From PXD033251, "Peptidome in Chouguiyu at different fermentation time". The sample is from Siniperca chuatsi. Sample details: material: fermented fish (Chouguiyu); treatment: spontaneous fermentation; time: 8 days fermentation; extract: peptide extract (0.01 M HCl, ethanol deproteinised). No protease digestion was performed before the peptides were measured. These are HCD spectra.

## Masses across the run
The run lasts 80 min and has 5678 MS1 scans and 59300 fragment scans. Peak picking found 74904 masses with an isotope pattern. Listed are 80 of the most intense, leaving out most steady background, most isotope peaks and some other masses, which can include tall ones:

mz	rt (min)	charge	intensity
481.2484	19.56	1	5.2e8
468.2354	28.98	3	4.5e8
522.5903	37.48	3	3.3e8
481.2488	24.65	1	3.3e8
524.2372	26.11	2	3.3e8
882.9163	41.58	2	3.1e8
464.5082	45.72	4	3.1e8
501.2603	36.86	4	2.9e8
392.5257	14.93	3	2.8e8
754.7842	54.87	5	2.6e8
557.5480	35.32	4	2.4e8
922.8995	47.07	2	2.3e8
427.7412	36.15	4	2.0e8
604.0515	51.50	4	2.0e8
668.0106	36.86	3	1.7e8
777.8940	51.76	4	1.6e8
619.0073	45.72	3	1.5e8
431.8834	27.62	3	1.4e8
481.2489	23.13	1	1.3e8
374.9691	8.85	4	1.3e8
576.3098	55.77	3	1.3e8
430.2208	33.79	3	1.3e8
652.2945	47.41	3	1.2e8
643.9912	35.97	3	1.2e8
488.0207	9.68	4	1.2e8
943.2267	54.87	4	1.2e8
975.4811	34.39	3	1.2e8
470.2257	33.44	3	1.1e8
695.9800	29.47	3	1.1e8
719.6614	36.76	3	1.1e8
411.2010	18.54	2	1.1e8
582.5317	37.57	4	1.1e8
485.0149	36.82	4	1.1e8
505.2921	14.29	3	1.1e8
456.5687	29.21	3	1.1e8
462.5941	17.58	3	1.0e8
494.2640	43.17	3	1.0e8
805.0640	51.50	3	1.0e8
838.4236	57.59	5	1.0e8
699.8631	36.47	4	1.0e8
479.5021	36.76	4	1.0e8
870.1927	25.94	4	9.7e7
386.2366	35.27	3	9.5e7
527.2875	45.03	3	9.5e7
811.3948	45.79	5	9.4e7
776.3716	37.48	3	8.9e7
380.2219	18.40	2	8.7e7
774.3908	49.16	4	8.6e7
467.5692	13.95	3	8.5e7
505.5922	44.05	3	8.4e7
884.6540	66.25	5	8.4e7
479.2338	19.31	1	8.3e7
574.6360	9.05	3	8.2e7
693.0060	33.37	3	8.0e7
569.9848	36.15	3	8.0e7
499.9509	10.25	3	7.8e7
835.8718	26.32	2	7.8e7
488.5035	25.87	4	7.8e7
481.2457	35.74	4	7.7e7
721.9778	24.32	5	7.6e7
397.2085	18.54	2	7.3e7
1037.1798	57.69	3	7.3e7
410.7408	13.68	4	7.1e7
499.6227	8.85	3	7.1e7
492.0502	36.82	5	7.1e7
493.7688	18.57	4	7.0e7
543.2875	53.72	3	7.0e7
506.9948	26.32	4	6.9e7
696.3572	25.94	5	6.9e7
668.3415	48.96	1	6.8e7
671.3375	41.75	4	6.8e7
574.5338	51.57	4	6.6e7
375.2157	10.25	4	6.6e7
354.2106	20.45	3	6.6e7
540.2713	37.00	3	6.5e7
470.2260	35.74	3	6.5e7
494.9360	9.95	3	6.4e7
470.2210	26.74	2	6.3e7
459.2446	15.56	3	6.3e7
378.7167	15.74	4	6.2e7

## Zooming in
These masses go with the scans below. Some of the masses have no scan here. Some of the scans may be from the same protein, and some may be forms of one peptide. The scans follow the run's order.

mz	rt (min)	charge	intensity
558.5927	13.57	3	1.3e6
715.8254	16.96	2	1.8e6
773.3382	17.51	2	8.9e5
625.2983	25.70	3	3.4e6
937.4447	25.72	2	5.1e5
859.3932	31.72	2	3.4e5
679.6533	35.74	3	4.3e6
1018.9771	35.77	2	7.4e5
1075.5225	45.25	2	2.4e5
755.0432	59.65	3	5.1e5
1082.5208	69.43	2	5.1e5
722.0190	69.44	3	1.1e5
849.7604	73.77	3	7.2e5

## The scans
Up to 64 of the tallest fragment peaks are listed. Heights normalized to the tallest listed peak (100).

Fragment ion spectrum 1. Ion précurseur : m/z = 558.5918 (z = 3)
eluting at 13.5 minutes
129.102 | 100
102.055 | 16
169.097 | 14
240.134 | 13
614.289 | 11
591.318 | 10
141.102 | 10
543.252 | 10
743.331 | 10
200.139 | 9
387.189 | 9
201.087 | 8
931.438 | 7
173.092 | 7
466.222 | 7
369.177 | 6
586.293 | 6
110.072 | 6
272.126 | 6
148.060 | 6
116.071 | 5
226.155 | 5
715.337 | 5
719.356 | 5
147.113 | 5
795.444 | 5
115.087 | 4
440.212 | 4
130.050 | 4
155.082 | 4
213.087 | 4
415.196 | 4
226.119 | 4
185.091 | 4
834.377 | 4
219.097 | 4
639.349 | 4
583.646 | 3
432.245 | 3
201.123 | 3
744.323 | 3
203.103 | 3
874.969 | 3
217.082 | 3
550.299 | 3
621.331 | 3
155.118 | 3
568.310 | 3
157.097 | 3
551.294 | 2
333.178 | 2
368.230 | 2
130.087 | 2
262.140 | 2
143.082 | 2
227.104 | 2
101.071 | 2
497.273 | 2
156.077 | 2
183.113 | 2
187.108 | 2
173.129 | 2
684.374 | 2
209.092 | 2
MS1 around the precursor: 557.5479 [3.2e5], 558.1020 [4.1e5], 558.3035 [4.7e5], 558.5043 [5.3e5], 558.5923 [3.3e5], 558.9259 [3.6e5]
Assignment: REEQAEPDGTEVADK (confidence 99%)
Peak assignments: 147.11 y1, 262.14 y2, 333.18 y3, 432.25 y4, 719.36 y7, 834.38 y8, 931.44 y9, 466.22 y9(2+), 415.20 b3, 543.25 b4, 272.13 b4(2+), 614.29 b5, 743.33 b6, 129.10 y1-18, 130.09 y1-17, 586.29 a5, 715.34 a6, 101.07 imm. Q, 102.06 imm. E

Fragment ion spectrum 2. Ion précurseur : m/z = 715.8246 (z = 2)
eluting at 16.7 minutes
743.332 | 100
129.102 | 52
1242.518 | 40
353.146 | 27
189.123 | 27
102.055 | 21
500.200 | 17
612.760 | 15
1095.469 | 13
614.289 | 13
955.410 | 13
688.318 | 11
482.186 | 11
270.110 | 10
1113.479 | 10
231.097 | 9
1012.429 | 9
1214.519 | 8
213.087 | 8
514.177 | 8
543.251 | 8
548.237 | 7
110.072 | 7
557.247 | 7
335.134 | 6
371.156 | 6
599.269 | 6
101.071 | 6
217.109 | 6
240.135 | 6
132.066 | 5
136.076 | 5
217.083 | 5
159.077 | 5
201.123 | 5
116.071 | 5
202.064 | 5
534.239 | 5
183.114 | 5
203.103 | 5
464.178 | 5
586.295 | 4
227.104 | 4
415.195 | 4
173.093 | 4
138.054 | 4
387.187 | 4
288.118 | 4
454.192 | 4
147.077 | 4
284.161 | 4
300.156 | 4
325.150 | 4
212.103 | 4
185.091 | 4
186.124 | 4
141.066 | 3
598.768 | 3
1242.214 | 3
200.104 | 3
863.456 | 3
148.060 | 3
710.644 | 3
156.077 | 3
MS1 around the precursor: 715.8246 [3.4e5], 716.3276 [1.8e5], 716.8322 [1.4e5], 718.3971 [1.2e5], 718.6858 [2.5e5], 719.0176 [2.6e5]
Compared with scan 1, this peptide measures about 243.12 Da lighter. The peaks in common include scan 1's b3, b4, b5 and b6. Shifted by that mass: that scan's y4 to 189.12 (y2 here), y9 to 688.32 (y7 here).
Assignment: REEQAEPDGTEVA (confidence 99%)
Peak assignments: 189.12 y2, 688.32 y7, 415.20 b3, 543.25 b4, 614.29 b5, 743.33 b6, 955.41 b8, 1012.43 b9, 1113.48 b10, 557.25 b10(2+), 1242.52 b11, 300.16 y3-18, 1095.47 b10-18, 548.24 b10-18(2+), 612.76 b11-18(2+), 586.30 a5, 1214.52 a11, 141.07 internal GT-18, 159.08 internal GT, 185.09 internal PD-28, 200.10 internal QA, 203.10 internal TE-28, 213.09 internal PD, 227.10 internal EP, 231.10 internal TE, 270.11 internal PDG, 288.12 internal GTE, 371.16 internal PDGT, 387.19 internal GTEV, 500.20 internal PDGTE, 599.27 internal PDGTEV, 101.07 imm. Q, 102.06 imm. E

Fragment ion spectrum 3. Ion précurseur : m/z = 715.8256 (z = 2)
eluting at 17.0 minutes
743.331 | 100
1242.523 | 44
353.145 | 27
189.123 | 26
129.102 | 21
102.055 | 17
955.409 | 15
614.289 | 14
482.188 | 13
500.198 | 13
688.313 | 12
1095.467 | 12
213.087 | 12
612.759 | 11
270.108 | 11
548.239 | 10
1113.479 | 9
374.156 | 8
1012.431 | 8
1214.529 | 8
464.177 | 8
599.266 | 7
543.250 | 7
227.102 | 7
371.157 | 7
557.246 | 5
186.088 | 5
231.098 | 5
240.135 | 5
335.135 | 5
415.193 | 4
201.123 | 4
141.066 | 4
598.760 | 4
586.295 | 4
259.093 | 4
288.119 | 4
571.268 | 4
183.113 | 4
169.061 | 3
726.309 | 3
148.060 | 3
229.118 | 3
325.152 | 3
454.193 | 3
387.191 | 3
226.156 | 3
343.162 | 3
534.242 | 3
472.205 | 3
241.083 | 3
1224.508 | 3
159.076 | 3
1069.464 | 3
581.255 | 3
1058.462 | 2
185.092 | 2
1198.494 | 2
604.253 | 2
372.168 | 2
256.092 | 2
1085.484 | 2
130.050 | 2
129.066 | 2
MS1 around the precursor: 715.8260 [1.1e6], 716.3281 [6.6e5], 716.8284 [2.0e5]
The same precursor as scan 2 and at about the same time. Shared peaks include that scan's b6, b8, b9, b10, b10(2+), b11, y2 and y7.
Assignment: REEQAEPDGTEVA (confidence 99%)
Peak assignments: 189.12 y2, 688.31 y7, 415.19 b3, 543.25 b4, 614.29 b5, 743.33 b6, 372.17 b6(2+), 955.41 b8, 1012.43 b9, 1113.48 b10, 557.25 b10(2+), 1242.52 b11, 726.31 b6-17, 1095.47 b10-18, 548.24 b10-18(2+), 1224.51 b11-18, 612.76 b11-18(2+), 586.30 a5, 1085.48 a10, 1214.53 a11, 141.07 internal GT-18, 159.08 internal GT, 185.09 internal PD-28, 201.12 internal EV-28, 213.09 internal PD, 227.10 internal EP, 229.12 internal EV, 231.10 internal TE, 241.08 internal EE-18, 259.09 internal EE, 270.11 internal PDG, 288.12 internal GTE, 371.16 internal PDGT, 500.20 internal PDGTE, 599.27 internal PDGTEV, 102.06 imm. E

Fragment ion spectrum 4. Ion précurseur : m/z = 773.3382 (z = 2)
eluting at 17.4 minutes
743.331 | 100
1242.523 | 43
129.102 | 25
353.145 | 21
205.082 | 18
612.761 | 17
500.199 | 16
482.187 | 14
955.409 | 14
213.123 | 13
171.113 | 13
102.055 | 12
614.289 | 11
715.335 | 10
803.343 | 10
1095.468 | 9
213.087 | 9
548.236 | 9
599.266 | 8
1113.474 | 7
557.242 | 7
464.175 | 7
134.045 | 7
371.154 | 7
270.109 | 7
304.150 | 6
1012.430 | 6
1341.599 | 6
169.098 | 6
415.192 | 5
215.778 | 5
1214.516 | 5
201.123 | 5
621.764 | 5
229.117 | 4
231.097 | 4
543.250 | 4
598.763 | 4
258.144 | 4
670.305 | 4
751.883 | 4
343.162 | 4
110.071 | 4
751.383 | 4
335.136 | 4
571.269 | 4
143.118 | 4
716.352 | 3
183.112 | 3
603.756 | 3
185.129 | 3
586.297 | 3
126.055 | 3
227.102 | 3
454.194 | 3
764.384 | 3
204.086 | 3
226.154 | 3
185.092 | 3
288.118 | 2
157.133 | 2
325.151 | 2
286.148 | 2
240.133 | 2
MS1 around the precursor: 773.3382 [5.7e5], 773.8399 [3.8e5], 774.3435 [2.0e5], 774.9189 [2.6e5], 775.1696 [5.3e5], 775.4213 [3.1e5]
Against scan 3, this peptide measures about 115.03 Da heavier. Recurring here: scan 3's b4, b5, b6, b8, b9, b10, b10(2+) and b11. Moved by the same mass: that scan's y2 to 304.15 (y3 here), y7 to 803.34 (y8 here).
Assignment: REEQAEPDGTEVAD (confidence 99%)
Peak assignments: 134.05 y1, 205.08 y2, 304.15 y3, 803.34 y8, 286.15 b2, 415.19 b3, 543.25 b4, 614.29 b5, 743.33 b6, 955.41 b8, 1012.43 b9, 1113.47 b10, 557.24 b10(2+), 1242.52 b11, 621.76 b11(2+), 1341.60 b12, 1095.47 b10-18, 548.24 b10-18(2+), 612.76 b11-18(2+), 586.30 a5, 715.34 a6, 143.12 internal VA-28, 171.11 internal VA, 185.09 internal PD-28, 201.12 internal EV-28, 213.09 internal PD, 227.10 internal EP, 229.12 internal EV, 231.10 internal TE, 270.11 internal PDG, 288.12 internal GTE, 371.15 internal PDGT, 500.20 internal PDGTE, 599.27 internal PDGTEV, 102.06 imm. E

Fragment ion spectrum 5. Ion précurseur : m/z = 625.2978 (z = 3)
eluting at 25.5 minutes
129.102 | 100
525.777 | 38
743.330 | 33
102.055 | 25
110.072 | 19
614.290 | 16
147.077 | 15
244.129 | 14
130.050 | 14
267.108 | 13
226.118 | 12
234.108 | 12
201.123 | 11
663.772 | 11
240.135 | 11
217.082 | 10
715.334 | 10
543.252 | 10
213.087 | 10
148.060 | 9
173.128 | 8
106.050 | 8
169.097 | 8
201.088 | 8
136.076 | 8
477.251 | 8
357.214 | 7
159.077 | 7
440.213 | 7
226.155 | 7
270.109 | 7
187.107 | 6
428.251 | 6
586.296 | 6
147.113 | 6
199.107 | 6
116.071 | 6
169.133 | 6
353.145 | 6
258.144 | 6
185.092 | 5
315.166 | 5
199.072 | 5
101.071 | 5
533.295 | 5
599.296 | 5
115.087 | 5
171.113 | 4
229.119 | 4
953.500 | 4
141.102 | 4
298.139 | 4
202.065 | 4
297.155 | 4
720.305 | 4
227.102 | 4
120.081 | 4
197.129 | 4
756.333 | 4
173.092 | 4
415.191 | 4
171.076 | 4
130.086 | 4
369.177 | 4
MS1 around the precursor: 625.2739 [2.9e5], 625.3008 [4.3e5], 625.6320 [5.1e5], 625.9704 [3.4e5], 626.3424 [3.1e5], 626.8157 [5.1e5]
Compared with scan 1, this peptide measures about 200.12 Da heavier. The peaks in common include scan 1's b3, b4, b5 and b6. Moved by the same mass: that scan's y3 to 533.30 (y5 here).
Assignment: REEQAEPDGTEVADKIS (confidence 90%)
Peak assignments: 106.05 y1, 533.30 y5, 415.19 b3, 543.25 b4, 614.29 b5, 743.33 b6, 201.12 y2-18, 258.14 y5-18(2+), 586.30 a5, 715.33 a6, 101.07 imm. Q, 102.06 imm. E

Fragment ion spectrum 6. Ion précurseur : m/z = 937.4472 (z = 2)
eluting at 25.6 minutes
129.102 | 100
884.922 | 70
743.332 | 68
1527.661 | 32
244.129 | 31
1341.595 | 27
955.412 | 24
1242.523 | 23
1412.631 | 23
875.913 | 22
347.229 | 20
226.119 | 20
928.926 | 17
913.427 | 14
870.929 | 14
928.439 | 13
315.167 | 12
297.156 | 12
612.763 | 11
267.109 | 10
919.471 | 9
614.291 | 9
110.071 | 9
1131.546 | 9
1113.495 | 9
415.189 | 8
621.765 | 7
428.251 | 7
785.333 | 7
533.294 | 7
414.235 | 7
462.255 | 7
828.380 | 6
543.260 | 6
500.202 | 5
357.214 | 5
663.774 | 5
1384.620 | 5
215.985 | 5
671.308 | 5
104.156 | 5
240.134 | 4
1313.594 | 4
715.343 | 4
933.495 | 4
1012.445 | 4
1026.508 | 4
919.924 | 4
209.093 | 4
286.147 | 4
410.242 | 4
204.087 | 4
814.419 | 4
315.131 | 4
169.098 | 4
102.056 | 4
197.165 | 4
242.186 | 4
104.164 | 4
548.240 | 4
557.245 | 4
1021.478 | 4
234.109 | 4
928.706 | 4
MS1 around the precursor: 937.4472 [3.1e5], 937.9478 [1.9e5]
Same neutral mass as scan 5, in a different charge state and at about the same time. Shared peaks include that scan's b3, b5, b6 and y5.
Assignment: REEQAEPDGTEVADKIS (confidence 99%)
Peak assignments: 347.23 y3, 462.26 y4, 533.29 y5, 919.47 y9, 1131.55 y11, 415.19 b3, 614.29 b5, 743.33 b6, 955.41 b8, 1012.45 b9, 1113.50 b10, 557.25 b10(2+), 1242.52 b11, 621.77 b11(2+), 1341.60 b12, 671.31 b12(2+), 1412.63 b13, 1527.66 b14, 828.38 b15(2+), 884.92 b16(2+), 548.24 b10-18(2+), 612.76 b11-18(2+), 875.91 b16-18(2+), 1313.59 a12, 928.44 precursor-18(2+), 928.93 precursor-17(2+), 242.19 internal KI, 244.13 internal DK, 315.17 internal ADK, 357.21 internal DKI, 414.24 internal VADK, 428.25 internal ADKI, 500.20 internal PDGTE, 102.06 imm. E

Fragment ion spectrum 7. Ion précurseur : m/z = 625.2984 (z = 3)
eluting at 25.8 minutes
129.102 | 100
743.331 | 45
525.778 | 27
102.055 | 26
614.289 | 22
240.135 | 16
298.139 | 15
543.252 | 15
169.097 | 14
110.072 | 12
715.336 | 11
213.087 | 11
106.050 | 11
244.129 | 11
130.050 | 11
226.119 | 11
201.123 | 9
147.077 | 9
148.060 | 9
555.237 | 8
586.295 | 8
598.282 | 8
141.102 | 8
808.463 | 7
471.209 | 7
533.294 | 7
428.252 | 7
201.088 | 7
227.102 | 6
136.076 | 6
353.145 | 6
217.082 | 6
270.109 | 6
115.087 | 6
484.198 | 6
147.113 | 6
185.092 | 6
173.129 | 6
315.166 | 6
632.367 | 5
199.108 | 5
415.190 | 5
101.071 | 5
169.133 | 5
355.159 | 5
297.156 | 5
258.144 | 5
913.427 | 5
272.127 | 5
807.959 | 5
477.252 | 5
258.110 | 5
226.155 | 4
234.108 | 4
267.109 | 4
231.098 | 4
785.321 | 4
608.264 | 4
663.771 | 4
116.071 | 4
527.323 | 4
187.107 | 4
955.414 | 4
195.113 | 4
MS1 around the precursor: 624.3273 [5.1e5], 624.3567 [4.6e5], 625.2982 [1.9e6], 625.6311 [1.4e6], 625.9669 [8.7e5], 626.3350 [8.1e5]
Same precursor as scan 5 and at about the same time. Shared peaks include scan 5's b3, b4, b5, b6, y1 and y5.
Assignment: REEQAEPDGTEVADKIS (confidence 99%)
Peak assignments: 106.05 y1, 533.29 y5, 632.37 y6, 415.19 b3, 543.25 b4, 272.13 b4(2+), 614.29 b5, 743.33 b6, 955.41 b8, 201.12 y2-18, 258.14 y5-18(2+), 586.30 a5, 715.34 a6, 270.11 internal PDG, 298.14 internal AEP, 315.17 internal ADK, 428.25 internal ADKI, 101.07 imm. Q, 102.06 imm. E

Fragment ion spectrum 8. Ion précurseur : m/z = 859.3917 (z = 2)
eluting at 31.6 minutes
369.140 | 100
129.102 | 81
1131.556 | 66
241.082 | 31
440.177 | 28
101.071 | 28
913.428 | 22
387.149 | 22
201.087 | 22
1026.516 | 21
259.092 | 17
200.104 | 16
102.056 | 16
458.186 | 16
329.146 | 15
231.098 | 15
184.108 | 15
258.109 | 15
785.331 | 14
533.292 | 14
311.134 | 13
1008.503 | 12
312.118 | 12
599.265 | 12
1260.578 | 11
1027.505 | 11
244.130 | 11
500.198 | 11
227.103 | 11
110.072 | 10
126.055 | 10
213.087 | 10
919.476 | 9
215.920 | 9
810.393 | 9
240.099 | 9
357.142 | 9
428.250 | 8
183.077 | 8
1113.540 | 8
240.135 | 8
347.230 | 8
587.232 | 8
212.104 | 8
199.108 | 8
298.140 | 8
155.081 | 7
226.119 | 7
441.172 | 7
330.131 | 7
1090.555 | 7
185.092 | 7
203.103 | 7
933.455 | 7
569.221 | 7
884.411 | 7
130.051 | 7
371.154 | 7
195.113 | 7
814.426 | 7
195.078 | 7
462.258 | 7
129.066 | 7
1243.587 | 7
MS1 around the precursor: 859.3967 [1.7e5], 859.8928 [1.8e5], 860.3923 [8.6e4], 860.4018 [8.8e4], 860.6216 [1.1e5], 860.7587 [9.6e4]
Relative to scan 5, this peptide measures about 156.10 Da lighter. Recurring here: scan 5's y5. Moved by the same mass: that scan's b3 to 259.09 (b2 here), b4 to 387.15 (b3 here), b5 to 458.19 (b4 here), b6 to 587.23 (b5 here).
Assignment: EEQAEPDGTEVADKIS (confidence 99%)
Peak assignments: 347.23 y3, 462.26 y4, 533.29 y5, 919.48 y9, 1131.56 y11, 1260.58 y12, 259.09 b2, 387.15 b3, 458.19 b4, 587.23 b5, 1113.54 y11-18, 1243.59 y12-17, 241.08 b2-18, 369.14 b3-18, 440.18 b4-18, 569.22 b5-18, 102.06 a1, 231.10 a2, 183.08 internal AE-18, 185.09 internal PD-28, 199.11 internal EP-28, 200.10 internal QA, 201.09 internal AE, 213.09 internal PD, 227.10 internal EP, 240.10 internal EQ-18, 244.13 internal DK, 258.11 internal EQ, 298.14 internal AEP, 311.13 internal EQA-18, 329.15 internal EQA, 371.15 internal PDGT, 428.25 internal ADKI, 500.20 internal PDGTE, 599.27 internal PDGTEV, 101.07 imm. Q

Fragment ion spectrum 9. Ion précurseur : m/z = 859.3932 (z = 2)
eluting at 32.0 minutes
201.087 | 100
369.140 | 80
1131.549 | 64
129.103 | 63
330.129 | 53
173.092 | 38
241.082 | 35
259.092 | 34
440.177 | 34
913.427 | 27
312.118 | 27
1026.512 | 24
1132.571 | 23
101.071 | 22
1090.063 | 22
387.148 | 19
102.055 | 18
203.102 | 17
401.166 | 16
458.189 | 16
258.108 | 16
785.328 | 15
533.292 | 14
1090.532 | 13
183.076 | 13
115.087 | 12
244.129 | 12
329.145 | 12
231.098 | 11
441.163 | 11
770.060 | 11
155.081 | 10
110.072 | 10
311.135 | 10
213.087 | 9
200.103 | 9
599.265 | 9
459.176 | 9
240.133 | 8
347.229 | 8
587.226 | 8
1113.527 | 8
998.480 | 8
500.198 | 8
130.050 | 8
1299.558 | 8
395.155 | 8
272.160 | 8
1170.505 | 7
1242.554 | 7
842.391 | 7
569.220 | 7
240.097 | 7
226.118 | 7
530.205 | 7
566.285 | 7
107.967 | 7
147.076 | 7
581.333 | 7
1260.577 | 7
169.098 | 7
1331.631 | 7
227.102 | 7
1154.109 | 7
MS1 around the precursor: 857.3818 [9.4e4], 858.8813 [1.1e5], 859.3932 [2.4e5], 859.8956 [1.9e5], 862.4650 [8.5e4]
Same precursor as scan 8 and at about the same time. Recurring here: scan 8's b2, b3, b4, b5, y3, y5, y11 and y12.
Assignment: EEQAEPDGTEVADKIS (confidence 90%)
Peak assignments: 347.23 y3, 533.29 y5, 1131.55 y11, 566.29 y11(2+), 1260.58 y12, 1331.63 y13, 259.09 b2, 387.15 b3, 458.19 b4, 587.23 b5, 1113.53 y11-18, 241.08 b2-18, 369.14 b3-18, 440.18 b4-18, 441.16 b4-17, 569.22 b5-18, 102.06 a1, 231.10 a2, 311.14 internal EQA-18, 329.15 internal EQA, 500.20 internal PDGTE, 599.27 internal PDGTEV, 101.07 imm. Q

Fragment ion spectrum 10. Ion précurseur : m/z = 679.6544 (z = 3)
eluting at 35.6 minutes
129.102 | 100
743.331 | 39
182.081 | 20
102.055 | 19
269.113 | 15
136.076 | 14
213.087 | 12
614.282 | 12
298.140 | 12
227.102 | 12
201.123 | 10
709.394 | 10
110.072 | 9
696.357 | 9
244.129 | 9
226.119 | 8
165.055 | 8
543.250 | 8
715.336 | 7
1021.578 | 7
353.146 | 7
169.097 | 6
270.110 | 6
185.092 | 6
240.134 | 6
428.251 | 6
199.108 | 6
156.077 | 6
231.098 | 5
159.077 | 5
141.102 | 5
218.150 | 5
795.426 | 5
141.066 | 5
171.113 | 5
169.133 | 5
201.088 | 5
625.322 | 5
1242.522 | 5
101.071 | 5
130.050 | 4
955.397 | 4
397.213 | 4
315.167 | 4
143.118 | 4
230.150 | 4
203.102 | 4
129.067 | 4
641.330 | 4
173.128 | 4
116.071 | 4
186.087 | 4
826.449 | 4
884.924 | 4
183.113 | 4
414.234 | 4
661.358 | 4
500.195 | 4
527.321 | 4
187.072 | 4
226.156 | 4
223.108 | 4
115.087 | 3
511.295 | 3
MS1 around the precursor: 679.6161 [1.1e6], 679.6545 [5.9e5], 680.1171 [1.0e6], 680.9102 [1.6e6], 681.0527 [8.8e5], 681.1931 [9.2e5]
Relative to scan 6, the neutral mass is about 163.06 Da heavier. The peaks in common include scan 6's b5, b6, b11 and b16(2+). Shifted by that mass: that scan's y4 to 625.32 (y5 here), y5 to 696.36 (y6 here).
Assignment: REEQAEPDGTEVADKISY (confidence 99%)
Peak assignments: 182.08 y1, 269.11 y2, 625.32 y5, 696.36 y6, 795.43 y7, 543.25 b4, 614.28 b5, 743.33 b6, 1242.52 b11, 884.92 b16(2+), 715.34 a6, 270.11 internal PDG, 298.14 internal AEP, 315.17 internal ADK, 414.23 internal VADK, 428.25 internal ADKI, 101.07 imm. Q, 102.06 imm. E, 136.08 imm. Y

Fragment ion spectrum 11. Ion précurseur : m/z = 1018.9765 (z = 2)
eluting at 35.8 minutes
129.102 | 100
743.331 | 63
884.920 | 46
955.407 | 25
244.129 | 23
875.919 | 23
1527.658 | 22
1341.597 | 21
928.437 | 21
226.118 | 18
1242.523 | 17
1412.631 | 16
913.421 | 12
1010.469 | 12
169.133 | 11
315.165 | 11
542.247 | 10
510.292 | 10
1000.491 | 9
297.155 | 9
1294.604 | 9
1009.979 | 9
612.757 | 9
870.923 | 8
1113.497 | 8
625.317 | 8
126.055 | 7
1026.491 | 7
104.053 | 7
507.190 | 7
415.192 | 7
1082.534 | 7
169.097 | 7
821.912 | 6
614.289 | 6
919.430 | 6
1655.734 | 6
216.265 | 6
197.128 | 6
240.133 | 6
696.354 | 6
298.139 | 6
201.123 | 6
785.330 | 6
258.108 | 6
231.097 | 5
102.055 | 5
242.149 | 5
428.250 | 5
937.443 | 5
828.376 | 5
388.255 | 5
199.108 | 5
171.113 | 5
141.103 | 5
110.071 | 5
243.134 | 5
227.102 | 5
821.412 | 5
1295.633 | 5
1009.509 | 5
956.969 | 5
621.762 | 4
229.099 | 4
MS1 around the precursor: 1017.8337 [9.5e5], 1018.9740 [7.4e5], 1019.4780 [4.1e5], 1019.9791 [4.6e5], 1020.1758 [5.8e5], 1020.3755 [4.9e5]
Same neutral mass as scan 10, in a different charge state and at about the same time. Shared peaks include that scan's b5, b6, b11, b16(2+), y5 and y6.
Assignment: REEQAEPDGTEVADKISY (confidence 99%)
Peak assignments: 510.29 y4, 625.32 y5, 696.35 y6, 1082.53 y10, 1294.60 y12, 415.19 b3, 614.29 b5, 743.33 b6, 955.41 b8, 1113.50 b10, 1242.52 b11, 621.76 b11(2+), 1341.60 b12, 1412.63 b13, 1527.66 b14, 1655.73 b15, 828.38 b15(2+), 884.92 b16(2+), 928.44 b17(2+), 612.76 b11-18(2+), 875.92 b16-18(2+), 919.43 b17-18(2+), 1009.98 precursor-18(2+), 1010.47 precursor-17(2+), 171.11 internal VA, 199.11 internal EP-28, 201.12 internal IS, 227.10 internal EP, 231.10 internal TE, 244.13 internal DK, 258.11 internal EQ, 298.14 internal AEP, 315.17 internal ADK, 428.25 internal ADKI, 102.06 imm. E

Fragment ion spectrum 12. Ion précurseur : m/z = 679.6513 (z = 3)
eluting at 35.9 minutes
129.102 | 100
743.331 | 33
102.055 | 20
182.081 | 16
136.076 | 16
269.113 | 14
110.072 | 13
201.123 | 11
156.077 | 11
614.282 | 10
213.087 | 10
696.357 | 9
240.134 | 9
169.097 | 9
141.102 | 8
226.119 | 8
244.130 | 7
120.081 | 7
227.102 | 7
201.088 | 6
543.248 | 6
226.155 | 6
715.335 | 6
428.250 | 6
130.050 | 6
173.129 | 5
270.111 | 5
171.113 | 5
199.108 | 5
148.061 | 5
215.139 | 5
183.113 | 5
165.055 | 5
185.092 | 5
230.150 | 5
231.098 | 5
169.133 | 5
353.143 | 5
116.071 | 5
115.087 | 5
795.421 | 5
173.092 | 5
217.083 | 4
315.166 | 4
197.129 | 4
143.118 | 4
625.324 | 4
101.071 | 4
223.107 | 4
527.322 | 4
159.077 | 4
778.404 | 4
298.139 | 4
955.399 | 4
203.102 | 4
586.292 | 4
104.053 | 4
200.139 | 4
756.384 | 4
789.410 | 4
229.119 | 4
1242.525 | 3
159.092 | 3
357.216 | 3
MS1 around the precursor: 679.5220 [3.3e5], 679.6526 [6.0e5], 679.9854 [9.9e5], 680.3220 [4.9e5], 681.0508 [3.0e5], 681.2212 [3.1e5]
Same neutral mass as scan 11, at another charge and at about the same time. Recurring here: that scan's b5, b6, b8, b11, y5 and y6.
Assignment: REEQAEPDGTEVADKISY (confidence 99%)
Peak assignments: 182.08 y1, 269.11 y2, 625.32 y5, 696.36 y6, 795.42 y7, 543.25 b4, 614.28 b5, 743.33 b6, 955.40 b8, 1242.53 b11, 778.40 y7-17, 586.29 a5, 715.34 a6, 270.11 internal PDG, 298.14 internal AEP, 315.17 internal ADK, 357.22 internal DKI, 428.25 internal ADKI, 101.07 imm. Q, 102.06 imm. E, 136.08 imm. Y

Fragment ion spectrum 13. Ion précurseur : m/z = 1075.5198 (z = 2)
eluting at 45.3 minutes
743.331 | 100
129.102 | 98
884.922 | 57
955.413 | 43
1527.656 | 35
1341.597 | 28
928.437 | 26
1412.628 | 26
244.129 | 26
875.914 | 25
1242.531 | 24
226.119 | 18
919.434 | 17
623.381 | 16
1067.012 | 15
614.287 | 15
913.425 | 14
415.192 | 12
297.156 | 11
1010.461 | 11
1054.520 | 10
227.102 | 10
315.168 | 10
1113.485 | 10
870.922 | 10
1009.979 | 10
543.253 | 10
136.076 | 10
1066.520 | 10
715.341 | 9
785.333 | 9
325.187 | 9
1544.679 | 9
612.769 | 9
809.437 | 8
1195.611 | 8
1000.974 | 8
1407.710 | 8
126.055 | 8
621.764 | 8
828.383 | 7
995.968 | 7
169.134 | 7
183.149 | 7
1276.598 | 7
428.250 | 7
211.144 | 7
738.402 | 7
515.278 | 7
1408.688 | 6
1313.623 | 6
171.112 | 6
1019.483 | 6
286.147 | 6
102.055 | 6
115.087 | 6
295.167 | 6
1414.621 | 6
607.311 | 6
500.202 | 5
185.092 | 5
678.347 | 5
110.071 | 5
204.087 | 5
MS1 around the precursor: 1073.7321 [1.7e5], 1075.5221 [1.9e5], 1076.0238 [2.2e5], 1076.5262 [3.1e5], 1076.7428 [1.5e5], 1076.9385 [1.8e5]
Compared with scan 10, the neutral mass is about 113.08 Da heavier. Shared peaks include that scan's b4, b5, b6, b11 and b16(2+). Shifted by that mass: that scan's y1 to 295.17 (y2 here), y5 to 738.40 (y6 here), y6 to 809.44 (y7 here).
Assignment: REEQAEPDGTEVADKISYL (confidence 99%)
Peak assignments: 295.17 y2, 623.38 y5, 738.40 y6, 809.44 y7, 1195.61 y11, 1407.71 y13, 286.15 b2, 415.19 b3, 543.25 b4, 614.29 b5, 743.33 b6, 955.41 b8, 1113.49 b10, 1242.53 b11, 621.76 b11(2+), 1341.60 b12, 1412.63 b13, 1527.66 b14, 828.38 b15(2+), 884.92 b16(2+), 928.44 b17(2+), 1009.98 b18(2+), 612.77 b11-18(2+), 875.91 b16-18(2+), 919.43 b17-18(2+), 1000.97 b18-18(2+), 715.34 a6, 1066.52 precursor-18(2+), 1067.01 precursor-17(2+), 171.11 internal VA, 227.10 internal EP, 244.13 internal DK, 315.17 internal ADK, 428.25 internal ADKI, 500.20 internal PDGTE, 102.06 imm. E, 136.08 imm. Y

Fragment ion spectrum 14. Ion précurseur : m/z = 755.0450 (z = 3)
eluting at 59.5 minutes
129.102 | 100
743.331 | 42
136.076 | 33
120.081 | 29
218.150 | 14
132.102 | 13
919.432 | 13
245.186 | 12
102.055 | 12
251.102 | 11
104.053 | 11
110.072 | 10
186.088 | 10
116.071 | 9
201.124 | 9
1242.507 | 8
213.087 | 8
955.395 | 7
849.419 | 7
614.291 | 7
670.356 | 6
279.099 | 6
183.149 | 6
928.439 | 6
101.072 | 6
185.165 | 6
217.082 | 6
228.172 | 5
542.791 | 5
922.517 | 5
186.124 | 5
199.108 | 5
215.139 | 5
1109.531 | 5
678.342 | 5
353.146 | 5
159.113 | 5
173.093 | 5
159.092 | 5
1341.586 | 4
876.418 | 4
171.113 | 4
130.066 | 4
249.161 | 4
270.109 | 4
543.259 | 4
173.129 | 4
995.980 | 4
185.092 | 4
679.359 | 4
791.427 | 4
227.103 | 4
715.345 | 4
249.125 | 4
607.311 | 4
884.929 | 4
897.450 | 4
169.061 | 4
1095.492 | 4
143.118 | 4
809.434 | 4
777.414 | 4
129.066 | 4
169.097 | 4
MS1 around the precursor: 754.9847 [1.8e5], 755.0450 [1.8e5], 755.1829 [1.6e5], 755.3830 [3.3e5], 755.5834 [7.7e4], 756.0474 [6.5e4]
Against scan 13, this peptide measures about 113.09 Da heavier. Shared peaks include that scan's b4, b5, b6, b8, b11, b12, b16(2+) and b17(2+). Shifted by that mass: that scan's y7 to 922.52 (y8 here).
Assignment: REEQAEPDGTEVADKISYLL (confidence 99%)
Peak assignments: 132.10 y1, 245.19 y2, 922.52 y8, 543.26 b4, 614.29 b5, 743.33 b6, 955.40 b8, 1242.51 b11, 1341.59 b12, 884.93 b16(2+), 928.44 b17(2+), 876.42 b16-17(2+), 919.43 b17-18(2+), 270.11 internal PDG, 101.07 imm. Q, 102.06 imm. E, 136.08 imm. Y

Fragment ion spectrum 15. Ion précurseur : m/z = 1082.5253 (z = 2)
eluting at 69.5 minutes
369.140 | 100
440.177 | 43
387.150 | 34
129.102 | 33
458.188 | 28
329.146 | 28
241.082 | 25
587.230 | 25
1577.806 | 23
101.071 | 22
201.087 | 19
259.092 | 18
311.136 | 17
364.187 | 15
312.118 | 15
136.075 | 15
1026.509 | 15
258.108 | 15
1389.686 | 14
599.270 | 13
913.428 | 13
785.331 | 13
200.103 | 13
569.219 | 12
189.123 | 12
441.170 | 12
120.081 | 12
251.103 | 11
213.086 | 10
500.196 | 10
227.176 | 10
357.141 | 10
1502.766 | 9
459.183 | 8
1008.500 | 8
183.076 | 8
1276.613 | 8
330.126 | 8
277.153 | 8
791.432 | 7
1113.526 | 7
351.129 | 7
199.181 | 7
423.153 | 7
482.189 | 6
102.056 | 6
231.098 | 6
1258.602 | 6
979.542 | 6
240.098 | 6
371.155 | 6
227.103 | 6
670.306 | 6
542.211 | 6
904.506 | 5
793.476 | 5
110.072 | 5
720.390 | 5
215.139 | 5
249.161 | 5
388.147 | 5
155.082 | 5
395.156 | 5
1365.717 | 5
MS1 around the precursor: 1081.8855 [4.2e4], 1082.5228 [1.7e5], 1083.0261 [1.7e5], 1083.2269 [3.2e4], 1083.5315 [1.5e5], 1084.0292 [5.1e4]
Against scan 9, the neutral mass is about 446.26 Da heavier. Shared peaks include scan 9's b2, b3, b4 and b5. Shifted by that mass: scan 9's y3 to 793.48 (y7 here), y5 to 979.54 (y9 here), y11 to 1577.81 (y15 here).
Assignment: EEQAEPDGTEVADKISYLLG (confidence 90%)
Peak assignments: 189.12 y2, 793.48 y7, 979.54 y9, 1365.72 y13, 1577.81 y15, 259.09 b2, 387.15 b3, 458.19 b4, 587.23 b5, 241.08 b2-18, 369.14 b3-18, 440.18 b4-18, 569.22 b5-18, 102.06 a1, 231.10 a2, 183.08 internal AE-18, 199.18 internal LL-28, 200.10 internal QA, 201.09 internal AE, 213.09 internal PD, 227.10 internal EP, 227.18 internal LL, 240.10 internal EQ-18, 249.16 internal YL-28, 251.10 internal SY, 258.11 internal EQ, 277.15 internal YL, 311.14 internal EQA-18, 329.15 internal EQA, 364.19 internal ISY, 371.16 internal PDGT, 500.20 internal PDGTE, 599.27 internal PDGTEV, 101.07 imm. Q, 136.08 imm. Y

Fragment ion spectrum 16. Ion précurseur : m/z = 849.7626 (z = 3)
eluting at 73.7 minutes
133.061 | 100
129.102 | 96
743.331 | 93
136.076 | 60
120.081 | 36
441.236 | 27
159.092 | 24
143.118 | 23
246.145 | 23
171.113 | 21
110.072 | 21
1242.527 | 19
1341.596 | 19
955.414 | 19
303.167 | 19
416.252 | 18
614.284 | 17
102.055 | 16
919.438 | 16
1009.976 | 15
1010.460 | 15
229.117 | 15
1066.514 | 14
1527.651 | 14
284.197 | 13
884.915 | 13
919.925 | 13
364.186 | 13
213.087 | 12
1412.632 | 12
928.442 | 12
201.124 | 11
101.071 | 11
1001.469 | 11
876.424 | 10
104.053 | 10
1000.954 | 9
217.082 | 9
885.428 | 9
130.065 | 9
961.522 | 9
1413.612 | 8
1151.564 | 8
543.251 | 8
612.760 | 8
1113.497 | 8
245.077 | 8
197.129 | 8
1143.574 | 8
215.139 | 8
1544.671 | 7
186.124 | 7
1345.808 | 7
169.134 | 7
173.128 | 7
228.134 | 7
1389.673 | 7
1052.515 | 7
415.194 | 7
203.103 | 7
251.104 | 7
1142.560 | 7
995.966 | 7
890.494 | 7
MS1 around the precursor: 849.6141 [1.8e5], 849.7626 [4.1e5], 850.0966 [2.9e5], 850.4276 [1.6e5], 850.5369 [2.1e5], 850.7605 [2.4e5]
Compared with scan 14, the neutral mass is about 284.15 Da heavier. Shared peaks include that scan's b4, b6, b8, b11, b12, b16(2+) and b17(2+). Shifted by that mass: that scan's y1 to 416.25 (y4 here).
Assignment: REEQAEPDGTEVADKISYLLGLN (confidence 99%)
Peak assignments: 133.06 y1, 246.15 y2, 303.17 y3, 416.25 y4, 415.19 b3, 543.25 b4, 743.33 b6, 955.41 b8, 1242.53 b11, 1341.60 b12, 1412.63 b13, 1527.65 b14, 884.92 b16(2+), 928.44 b17(2+), 1009.98 b18(2+), 1066.51 b19(2+), 1151.56 b21(2+), 228.13 y2-18, 229.12 y2-17, 612.76 b11-18(2+), 919.44 b17-18(2+), 919.93 b17-17(2+), 1142.56 b21-18(2+), 143.12 internal VA-28, 171.11 internal VA, 173.13 internal IS-28, 201.12 internal IS, 213.09 internal PD, 251.10 internal SY, 284.20 internal LLG, 364.19 internal ISY, 101.07 imm. Q, 102.06 imm. E, 136.08 imm. Y

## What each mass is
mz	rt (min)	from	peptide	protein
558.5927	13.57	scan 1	REEQAEPDGTEVADK	Fast skeletal muscle myosin heavy chain isoform 3 (G0YU50)
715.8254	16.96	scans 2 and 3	REEQAEPDGTEVA	Fast skeletal muscle myosin heavy chain isoform 3 (G0YU50)
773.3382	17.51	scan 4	REEQAEPDGTEVAD	Fast skeletal muscle myosin heavy chain isoform 3 (G0YU50)
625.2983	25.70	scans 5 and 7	REEQAEPDGTEVADKIS	Fast skeletal muscle myosin heavy chain isoform 3 (G0YU50)
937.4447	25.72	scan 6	REEQAEPDGTEVADKIS	Fast skeletal muscle myosin heavy chain isoform 3 (G0YU50)
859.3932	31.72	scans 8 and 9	EEQAEPDGTEVADKIS	Fast skeletal muscle myosin heavy chain isoform 3 (G0YU50)
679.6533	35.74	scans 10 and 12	REEQAEPDGTEVADKISY	Fast skeletal muscle myosin heavy chain isoform 3 (G0YU50)
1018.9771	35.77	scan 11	REEQAEPDGTEVADKISY	Fast skeletal muscle myosin heavy chain isoform 3 (G0YU50)
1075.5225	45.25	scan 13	REEQAEPDGTEVADKISYL	Fast skeletal muscle myosin heavy chain isoform 3 (G0YU50)
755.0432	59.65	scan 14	REEQAEPDGTEVADKISYLL	Fast skeletal muscle myosin heavy chain isoform 3 (G0YU50)
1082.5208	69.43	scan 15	EEQAEPDGTEVADKISYLLG	Fast skeletal muscle myosin heavy chain isoform 3 (G0YU50)
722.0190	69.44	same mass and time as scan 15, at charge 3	EEQAEPDGTEVADKISYLLG	Fast skeletal muscle myosin heavy chain isoform 3 (G0YU50)
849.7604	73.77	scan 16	REEQAEPDGTEVADKISYLLGLN	Fast skeletal muscle myosin heavy chain isoform 3 (G0YU50)

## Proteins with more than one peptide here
- Scans 1, 2, 3, 4, 5, 6, 7, 8, 9, 10, 11, 12, 13, 14, 15 and 16: 10 peptides of Fast skeletal muscle myosin heavy chain isoform 3 (G0YU50, Siniperca chuatsi). These scans cover residues 371-393 of its 1937 residues.